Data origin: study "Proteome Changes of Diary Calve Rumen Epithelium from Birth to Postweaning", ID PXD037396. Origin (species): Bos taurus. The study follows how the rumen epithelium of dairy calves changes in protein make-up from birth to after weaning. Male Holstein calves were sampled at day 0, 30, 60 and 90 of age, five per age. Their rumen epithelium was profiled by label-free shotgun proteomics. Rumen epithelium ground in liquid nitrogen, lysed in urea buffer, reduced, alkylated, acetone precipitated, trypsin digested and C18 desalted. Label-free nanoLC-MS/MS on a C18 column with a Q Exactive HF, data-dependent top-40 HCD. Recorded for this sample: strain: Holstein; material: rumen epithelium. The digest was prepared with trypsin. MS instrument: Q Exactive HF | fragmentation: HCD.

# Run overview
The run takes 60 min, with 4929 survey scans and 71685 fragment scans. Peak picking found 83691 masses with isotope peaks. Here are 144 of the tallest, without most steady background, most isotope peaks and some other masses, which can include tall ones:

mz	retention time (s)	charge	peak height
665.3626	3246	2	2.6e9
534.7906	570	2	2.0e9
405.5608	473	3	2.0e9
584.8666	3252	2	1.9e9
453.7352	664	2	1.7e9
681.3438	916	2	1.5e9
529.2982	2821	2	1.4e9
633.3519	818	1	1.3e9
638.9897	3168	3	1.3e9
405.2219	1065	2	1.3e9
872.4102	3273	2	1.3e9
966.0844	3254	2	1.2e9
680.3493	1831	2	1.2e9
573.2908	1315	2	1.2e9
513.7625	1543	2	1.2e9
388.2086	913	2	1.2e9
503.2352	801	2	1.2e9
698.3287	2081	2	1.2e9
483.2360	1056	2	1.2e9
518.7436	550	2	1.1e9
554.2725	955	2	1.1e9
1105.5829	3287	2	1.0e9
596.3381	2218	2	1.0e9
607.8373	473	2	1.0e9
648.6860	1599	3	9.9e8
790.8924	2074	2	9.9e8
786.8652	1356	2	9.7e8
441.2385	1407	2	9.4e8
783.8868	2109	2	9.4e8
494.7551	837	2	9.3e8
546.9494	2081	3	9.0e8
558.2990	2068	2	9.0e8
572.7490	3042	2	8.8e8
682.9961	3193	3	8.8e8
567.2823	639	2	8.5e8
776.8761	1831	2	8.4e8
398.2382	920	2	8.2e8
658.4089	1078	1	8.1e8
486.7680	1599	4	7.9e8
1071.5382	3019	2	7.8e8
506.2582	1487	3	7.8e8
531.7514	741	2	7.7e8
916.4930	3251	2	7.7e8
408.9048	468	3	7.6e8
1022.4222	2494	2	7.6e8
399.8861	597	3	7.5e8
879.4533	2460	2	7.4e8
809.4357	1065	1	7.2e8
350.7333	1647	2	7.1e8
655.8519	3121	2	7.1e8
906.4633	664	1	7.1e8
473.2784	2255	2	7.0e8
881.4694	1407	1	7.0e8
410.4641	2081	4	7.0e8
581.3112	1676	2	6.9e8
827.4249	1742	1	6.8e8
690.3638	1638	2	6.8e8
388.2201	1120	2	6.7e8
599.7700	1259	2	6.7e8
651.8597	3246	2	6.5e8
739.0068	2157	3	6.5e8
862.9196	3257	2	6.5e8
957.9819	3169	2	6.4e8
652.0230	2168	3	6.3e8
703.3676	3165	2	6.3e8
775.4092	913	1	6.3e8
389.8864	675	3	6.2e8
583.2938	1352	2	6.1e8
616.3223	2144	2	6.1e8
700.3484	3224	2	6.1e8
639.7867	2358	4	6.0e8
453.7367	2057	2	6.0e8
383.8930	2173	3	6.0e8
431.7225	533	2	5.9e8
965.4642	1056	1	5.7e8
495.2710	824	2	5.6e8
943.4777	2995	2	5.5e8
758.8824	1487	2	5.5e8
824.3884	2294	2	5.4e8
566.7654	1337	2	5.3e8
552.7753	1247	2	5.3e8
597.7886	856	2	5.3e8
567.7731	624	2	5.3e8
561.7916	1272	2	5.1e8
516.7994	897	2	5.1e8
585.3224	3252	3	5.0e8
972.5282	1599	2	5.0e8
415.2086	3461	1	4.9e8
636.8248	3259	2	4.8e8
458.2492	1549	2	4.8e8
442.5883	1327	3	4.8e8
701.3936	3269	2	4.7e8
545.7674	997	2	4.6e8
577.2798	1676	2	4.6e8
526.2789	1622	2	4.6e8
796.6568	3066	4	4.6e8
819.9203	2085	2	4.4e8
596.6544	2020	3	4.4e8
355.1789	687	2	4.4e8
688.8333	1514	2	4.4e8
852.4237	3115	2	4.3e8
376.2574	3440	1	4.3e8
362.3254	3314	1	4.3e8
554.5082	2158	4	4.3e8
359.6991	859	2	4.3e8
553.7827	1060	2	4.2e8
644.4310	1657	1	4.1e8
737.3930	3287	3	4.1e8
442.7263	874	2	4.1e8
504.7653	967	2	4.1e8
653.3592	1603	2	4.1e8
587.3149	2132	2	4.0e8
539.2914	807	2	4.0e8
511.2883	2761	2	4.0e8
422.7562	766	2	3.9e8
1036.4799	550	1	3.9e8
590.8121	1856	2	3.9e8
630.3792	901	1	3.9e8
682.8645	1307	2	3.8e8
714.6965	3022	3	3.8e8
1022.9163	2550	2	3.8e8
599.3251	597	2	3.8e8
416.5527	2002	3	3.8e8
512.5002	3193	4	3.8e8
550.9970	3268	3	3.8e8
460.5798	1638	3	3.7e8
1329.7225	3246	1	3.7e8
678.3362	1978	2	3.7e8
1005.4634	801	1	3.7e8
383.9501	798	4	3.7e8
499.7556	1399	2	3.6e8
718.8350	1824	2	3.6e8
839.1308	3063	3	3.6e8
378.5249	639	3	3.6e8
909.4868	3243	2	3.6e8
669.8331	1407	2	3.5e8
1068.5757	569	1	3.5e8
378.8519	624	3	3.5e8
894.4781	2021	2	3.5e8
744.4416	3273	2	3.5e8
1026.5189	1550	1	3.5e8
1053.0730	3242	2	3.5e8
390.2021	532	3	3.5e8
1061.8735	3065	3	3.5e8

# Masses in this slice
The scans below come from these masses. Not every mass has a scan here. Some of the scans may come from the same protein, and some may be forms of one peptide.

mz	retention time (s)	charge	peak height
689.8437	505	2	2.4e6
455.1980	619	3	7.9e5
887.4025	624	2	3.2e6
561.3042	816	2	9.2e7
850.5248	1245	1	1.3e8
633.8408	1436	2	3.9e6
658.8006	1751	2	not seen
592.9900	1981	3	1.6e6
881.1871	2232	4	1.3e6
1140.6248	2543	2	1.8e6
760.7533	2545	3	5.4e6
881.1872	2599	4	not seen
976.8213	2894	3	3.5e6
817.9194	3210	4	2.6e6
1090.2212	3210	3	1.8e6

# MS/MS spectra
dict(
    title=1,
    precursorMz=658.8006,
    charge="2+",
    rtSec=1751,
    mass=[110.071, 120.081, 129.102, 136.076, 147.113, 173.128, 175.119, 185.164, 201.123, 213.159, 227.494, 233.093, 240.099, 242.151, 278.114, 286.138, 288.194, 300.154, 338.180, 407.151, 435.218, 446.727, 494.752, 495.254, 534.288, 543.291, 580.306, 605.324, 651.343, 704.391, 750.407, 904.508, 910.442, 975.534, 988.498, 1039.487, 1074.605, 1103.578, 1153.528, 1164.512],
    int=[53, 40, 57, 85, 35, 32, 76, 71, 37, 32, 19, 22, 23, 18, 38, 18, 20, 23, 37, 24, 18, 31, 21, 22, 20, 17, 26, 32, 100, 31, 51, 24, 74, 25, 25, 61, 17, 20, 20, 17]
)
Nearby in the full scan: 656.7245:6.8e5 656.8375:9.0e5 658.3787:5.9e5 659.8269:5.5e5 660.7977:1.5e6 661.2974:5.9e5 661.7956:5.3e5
Possible sequences: {"YNEC[+57.0215]VALEYR": 0.99}
Peaks accounted for:
175.119	y1
338.180	y2
580.306	y4
651.343	y5
750.407	y6
910.442	y7
1039.487	y8
1153.528	y9
278.114	b2
407.151	b3
446.727	y7-H2O 2+
136.076	imm(Y)

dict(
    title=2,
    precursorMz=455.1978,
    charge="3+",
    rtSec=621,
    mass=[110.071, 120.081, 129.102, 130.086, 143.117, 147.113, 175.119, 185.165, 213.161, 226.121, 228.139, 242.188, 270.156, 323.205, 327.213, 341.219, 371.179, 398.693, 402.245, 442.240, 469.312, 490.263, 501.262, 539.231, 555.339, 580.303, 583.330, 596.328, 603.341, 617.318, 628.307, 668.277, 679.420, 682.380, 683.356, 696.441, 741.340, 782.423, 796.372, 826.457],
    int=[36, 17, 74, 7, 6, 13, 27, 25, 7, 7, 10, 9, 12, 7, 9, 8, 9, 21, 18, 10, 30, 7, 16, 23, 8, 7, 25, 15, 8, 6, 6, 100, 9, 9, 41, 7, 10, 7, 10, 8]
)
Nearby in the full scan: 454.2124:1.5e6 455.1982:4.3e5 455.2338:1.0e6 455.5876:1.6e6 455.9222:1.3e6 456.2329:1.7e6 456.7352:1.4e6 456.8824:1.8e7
Possible sequences: {"HC[+57.0215]NDSFTPQEK picked at isotope +1": 0.55}
Peaks accounted for:
147.113	y1
501.262	y4
129.102	y1-H2O
130.086	y1-NH3
110.071	imm(H)
120.081	imm(F)

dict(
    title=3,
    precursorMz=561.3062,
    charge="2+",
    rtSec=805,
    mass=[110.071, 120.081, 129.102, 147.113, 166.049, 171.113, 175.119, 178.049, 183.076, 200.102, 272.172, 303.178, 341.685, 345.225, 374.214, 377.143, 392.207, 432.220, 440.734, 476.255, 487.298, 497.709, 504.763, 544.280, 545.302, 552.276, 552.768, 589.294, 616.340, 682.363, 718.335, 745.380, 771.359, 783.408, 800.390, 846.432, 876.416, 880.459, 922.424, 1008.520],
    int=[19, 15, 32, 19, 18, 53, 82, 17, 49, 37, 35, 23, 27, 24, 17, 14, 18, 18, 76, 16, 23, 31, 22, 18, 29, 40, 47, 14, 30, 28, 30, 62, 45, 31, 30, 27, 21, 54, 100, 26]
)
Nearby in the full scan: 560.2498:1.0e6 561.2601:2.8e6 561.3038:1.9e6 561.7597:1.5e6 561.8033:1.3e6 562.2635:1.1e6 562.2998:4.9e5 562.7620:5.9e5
Possible sequences: {"IGAPTHLEQR": 0.99}
Peaks accounted for:
175.119	y1
303.178	y2
432.220	y3
545.302	y4
682.363	y5
341.685	y5 2+
783.408	y6
392.207	y6 2+
880.459	y7
440.734	y7 2+
476.255	y8 2+
1008.520	y9
504.763	y9 2+
171.113	b2
110.071	imm(H)

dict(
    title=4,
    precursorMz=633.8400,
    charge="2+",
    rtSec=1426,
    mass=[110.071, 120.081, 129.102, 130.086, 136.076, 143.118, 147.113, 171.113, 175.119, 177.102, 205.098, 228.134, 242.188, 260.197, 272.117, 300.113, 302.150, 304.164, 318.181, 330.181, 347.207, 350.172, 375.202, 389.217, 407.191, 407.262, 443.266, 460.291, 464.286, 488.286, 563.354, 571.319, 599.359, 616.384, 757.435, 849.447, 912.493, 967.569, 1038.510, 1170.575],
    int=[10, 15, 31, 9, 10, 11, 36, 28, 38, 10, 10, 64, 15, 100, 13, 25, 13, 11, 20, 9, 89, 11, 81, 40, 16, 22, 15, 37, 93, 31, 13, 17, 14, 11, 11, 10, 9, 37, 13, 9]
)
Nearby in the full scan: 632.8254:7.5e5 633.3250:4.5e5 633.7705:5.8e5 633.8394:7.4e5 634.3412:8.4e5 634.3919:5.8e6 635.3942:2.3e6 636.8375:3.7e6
Possible sequences: {"C[+39.9949]RPINQQIVR": 0.40}
Peaks accounted for:
175.119	y1
757.435	y6
967.569	y8
300.113	b2
272.117	a2

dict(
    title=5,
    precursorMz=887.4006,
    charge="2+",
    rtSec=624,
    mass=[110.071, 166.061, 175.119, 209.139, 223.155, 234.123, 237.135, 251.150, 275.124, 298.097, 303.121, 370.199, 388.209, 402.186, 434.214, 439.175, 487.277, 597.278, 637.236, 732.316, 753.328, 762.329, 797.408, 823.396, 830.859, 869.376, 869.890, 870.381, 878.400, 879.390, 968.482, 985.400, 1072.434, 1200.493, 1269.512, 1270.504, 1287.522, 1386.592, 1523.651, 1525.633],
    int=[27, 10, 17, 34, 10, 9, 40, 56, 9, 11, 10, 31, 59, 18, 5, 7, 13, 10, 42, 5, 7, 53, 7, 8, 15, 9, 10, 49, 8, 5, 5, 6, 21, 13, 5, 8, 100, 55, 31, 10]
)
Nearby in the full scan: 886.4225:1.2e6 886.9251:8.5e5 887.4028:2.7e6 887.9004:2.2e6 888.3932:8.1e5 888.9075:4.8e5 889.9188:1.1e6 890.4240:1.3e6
Possible sequences: {"LHHVSQSDSGEYVC[+57.0215]R": 0.99}
Peaks accounted for:
175.119	y1
434.214	y3
597.278	y4
870.381	y7
985.400	y8
1072.434	y9
1200.493	y10
1287.522	y11
1386.592	y12
1523.651	y13
762.329	y13 2+
830.859	y14 2+
251.150	b2
388.209	b3
487.277	b4
1269.512	y11-H2O
1270.504	y11-NH3
753.328	y13-H2O 2+
370.199	b3-H2O
223.155	a2
878.400	p-H2O 2+
209.139	internal HV-CO
237.135	internal HV
275.124	internal HH
110.071	imm(H)

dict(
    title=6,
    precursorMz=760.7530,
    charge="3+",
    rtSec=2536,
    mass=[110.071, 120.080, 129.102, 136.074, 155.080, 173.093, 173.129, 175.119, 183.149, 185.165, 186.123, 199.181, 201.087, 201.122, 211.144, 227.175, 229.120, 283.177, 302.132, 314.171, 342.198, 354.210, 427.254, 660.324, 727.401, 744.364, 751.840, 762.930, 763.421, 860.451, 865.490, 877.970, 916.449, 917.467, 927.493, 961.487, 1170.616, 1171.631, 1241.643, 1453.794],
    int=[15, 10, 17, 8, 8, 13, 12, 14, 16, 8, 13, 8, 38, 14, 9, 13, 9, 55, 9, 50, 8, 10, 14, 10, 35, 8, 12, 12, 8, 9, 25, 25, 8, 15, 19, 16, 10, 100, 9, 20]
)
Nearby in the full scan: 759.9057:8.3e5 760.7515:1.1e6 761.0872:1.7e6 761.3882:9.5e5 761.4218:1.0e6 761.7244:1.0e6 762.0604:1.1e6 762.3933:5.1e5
Possible sequences: {"AELLVTEAPGKPITVTVEEQR": 0.99}
Peaks accounted for:
175.119	y1
660.324	y5
860.451	y7
961.487	y8
1171.631	y10
1453.794	y13
727.401	y13 2+
762.930	y14 2+
877.970	y16 2+
927.493	y17 2+
201.087	b2
314.171	b3
427.254	b4
744.364	y6-NH3
173.093	a2
155.080	internal PG
173.129	internal VT-CO
183.149	internal PI-CO
186.123	internal GK
199.181	internal LL-CO
201.122	internal VT
211.144	internal PI
227.175	internal LL
229.120	internal VE
283.177	internal PGK
302.132	internal TEA

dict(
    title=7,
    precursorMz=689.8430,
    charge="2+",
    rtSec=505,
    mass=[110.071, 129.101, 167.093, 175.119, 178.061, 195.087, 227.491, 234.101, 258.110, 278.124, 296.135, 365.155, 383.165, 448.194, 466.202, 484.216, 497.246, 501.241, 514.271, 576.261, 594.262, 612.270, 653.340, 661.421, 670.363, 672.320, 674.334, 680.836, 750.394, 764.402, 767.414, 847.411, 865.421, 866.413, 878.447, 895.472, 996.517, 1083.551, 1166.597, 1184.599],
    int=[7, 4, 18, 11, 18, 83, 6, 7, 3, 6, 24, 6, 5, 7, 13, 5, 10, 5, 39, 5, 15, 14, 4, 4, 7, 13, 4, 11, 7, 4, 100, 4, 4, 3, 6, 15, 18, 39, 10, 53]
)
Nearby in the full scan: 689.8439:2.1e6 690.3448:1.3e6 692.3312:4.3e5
Possible sequences: {"GHTSTQPGVPNQR": 0.99}
Peaks accounted for:
175.119	y1
514.271	y4
670.363	y6
767.414	y7
895.472	y8
996.517	y9
1083.551	y10
1184.599	y11
195.087	b2
296.135	b3
383.165	b4
484.216	b5
612.270	b6
865.421	b9
497.246	y4-NH3
653.340	y6-NH3
750.394	y7-NH3
878.447	y8-NH3
1166.597	y11-H2O
278.124	b3-H2O
365.155	b4-H2O
466.202	b5-H2O
594.262	b6-H2O
847.411	b9-H2O
167.093	a2
680.836	p-H2O 2+
110.071	imm(H)

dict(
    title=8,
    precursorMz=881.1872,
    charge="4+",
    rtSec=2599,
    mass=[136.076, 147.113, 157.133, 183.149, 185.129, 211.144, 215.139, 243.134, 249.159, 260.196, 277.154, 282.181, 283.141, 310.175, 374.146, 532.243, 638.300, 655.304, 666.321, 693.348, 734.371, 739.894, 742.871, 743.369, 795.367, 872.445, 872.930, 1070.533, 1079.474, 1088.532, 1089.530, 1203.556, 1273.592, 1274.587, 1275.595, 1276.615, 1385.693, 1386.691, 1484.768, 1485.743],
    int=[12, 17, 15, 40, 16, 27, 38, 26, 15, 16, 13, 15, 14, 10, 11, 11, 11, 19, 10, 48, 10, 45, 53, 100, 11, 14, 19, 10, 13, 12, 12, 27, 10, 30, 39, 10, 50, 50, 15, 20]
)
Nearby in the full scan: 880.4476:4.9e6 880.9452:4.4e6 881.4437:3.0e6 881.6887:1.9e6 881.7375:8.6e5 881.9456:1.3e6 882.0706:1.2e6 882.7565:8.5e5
Possible sequences: {"IEPSSSHVAEGQTLDLNC[+57.0215]VVPGQAHAQVTWYK": 0.60}
Peaks accounted for:
147.113	y1
310.175	y2
1385.693	y12
693.348	y12 2+
1484.768	y13
742.871	y13 2+
872.445	y15 2+
243.134	b2
734.371	y13-NH3 2+
215.139	a2
283.141	internal PGQ
374.146	internal NC[+57.0215]V
136.076	imm(Y)
1386.691	y12 13C

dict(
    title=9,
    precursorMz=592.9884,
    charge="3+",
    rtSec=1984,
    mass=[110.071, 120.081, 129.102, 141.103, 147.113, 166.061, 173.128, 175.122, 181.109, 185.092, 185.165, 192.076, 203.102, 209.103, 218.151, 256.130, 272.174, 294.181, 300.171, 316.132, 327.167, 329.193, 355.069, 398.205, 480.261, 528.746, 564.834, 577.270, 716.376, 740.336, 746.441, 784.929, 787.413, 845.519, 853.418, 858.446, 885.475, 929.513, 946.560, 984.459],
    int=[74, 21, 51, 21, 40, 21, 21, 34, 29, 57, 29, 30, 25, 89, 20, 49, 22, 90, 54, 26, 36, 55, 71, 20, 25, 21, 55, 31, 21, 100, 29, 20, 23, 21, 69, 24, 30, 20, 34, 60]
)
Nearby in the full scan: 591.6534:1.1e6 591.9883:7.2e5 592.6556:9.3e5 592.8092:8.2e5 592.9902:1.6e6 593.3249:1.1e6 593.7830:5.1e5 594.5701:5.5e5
Possible sequences: {"AHGLLDSHTVLQISSAK": 0.90}
Peaks accounted for:
147.113	y1
218.151	y2
746.441	y7
845.519	y8
946.560	y9
784.929	y15 2+
209.103	b2
129.102	y1-H2O
181.109	a2
110.071	imm(H)

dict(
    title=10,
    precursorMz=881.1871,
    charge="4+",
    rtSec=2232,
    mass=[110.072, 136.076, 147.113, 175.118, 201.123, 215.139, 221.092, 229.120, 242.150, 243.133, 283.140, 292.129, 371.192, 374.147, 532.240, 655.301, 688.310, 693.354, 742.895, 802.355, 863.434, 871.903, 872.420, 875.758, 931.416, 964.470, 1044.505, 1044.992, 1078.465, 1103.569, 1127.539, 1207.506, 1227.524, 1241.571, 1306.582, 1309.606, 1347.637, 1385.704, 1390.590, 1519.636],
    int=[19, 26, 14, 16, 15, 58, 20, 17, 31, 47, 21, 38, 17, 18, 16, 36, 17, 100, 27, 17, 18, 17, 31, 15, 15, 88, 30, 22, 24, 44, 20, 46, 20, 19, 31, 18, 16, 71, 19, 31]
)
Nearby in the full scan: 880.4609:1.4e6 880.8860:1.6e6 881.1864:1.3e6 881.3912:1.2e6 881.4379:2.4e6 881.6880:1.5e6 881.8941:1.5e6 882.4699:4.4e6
Possible sequences: {"IEPSSSHVAEGQTLDLNC[+57.0215]VVPGQPHAQVTWHK": 0.60}
Peaks accounted for:
147.113	y1
1103.569	y9
1385.704	y12
693.354	y12 2+
742.895	y13 2+
243.133	b2
863.434	y15-H2O 2+
1306.582	b13-NH3
215.139	a2
283.140	internal PGQ
374.147	internal NC[+57.0215]V
110.072	imm(H)

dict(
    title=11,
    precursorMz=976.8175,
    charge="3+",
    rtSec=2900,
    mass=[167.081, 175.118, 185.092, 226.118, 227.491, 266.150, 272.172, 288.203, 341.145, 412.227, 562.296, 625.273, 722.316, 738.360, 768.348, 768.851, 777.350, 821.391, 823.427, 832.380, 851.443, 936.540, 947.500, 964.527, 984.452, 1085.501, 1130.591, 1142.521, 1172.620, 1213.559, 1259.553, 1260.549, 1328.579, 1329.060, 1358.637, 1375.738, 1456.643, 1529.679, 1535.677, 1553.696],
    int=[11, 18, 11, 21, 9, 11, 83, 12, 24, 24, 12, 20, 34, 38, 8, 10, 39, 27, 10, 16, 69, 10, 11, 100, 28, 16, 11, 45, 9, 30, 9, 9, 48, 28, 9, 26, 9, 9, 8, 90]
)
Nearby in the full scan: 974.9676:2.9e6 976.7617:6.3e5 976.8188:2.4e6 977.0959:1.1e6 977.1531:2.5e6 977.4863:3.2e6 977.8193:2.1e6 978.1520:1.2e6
Possible sequences: {"LENHMLLLPSVQPQDAGTYVC[+57.0215]TATNR": 0.99}
Peaks accounted for:
175.118	y1
562.296	y5
722.316	y6
821.391	y7
984.452	y8
1085.501	y9
1142.521	y10
1213.559	y11
1328.579	y12
1456.643	y13
1553.696	y14
777.350	y14 2+
625.273	b5
738.360	b6
851.443	b7
964.527	b8
1375.738	b12
1535.677	y14-H2O
768.348	y14-H2O 2+
832.380	y15-H2O 2+
947.500	b8-NH3
1130.591	b10-H2O
167.081	internal PS-H2O
185.092	internal PS
226.118	internal QP
341.145	internal PQD
768.851	y14-H2O 2+ 13C

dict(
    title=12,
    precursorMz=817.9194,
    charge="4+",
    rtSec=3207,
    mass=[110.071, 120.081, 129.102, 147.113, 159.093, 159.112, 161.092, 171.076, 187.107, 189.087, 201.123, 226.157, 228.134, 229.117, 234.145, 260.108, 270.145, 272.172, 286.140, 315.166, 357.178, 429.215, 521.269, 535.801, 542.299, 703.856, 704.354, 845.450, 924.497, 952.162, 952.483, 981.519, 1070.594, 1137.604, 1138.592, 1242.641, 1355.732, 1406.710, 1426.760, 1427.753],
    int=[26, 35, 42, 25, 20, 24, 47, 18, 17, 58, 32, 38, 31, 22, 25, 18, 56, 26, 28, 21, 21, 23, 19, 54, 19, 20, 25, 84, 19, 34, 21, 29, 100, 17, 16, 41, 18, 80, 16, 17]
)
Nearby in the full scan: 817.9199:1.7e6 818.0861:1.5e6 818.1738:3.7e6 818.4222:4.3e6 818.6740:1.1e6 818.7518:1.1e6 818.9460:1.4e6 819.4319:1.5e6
Possible sequences: {"TSVQSVVVGHAVEFEC[+57.0215]LALGDPKPQVTWSK": 0.90}
Peaks accounted for:
147.113	y1
234.145	y2
521.269	y4
845.450	y7
1070.594	y9
535.801	y9 2+
1242.641	y11
1355.732	y12
1426.760	y13
189.087	b2
129.102	y1-H2O
171.076	b2-H2O
270.145	b3-H2O
161.092	a2
159.112	internal SV-CO
187.107	internal SV
201.123	internal VT
228.134	internal VQ
229.117	internal VE
286.140	internal LGD
315.166	internal SVQ
357.178	internal ALGD
110.071	imm(H)
120.081	imm(F)
159.093	imm(W)
1427.753	y13 13C

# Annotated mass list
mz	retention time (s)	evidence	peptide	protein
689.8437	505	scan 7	GHTSTQPGVPNQR	HSPG2
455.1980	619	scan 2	HC[+57.0215]NDSFTPQEK picked at isotope +1 (uncertain)	CPOX, if the peptide is right
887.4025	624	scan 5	LHHVSQSDSGEYVC[+57.0215]R	HSPG2
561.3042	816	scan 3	IGAPTHLEQR	HSPG2
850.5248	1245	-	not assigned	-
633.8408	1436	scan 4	C[+39.9949]RPINQQIVR (only a guess)	HSPG2, if the peptide is right
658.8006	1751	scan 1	YNEC[+57.0215]VALEYR	HSPG2
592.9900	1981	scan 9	AHGLLDSHTVLQISSAK	HSPG2
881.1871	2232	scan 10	IEPSSSHVAEGQTLDLNC[+57.0215]VVPGQPHAQVTWHK (uncertain)	HSPG2, if the peptide is right
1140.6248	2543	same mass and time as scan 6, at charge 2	AELLVTEAPGKPITVTVEEQR	HSPG2
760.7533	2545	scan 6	AELLVTEAPGKPITVTVEEQR	HSPG2
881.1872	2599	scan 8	IEPSSSHVAEGQTLDLNC[+57.0215]VVPGQAHAQVTWYK (uncertain)	HSPG2, if the peptide is right
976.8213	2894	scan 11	LENHMLLLPSVQPQDAGTYVC[+57.0215]TATNR	HSPG2
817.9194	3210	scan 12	TSVQSVVVGHAVEFEC[+57.0215]LALGDPKPQVTWSK	HSPG2
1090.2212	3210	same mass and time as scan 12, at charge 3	TSVQSVVVGHAVEFEC[+57.0215]LALGDPKPQVTWSK	HSPG2

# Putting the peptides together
- Scans 1, 3, 5, 6, 7, 9, 11 and 12: 8 peptides of Basement membrane-specific heparan sulfate proteoglycan core protein (HSPG2, A0AAA9TDR0). These scans cover residues 210-219, 649-661, 1761-1781, 2989-3003, 3160-3186, 3505-3534 and 3631-3656 of its 4401 residues. Scans 4, 8 and 10 may belong here too.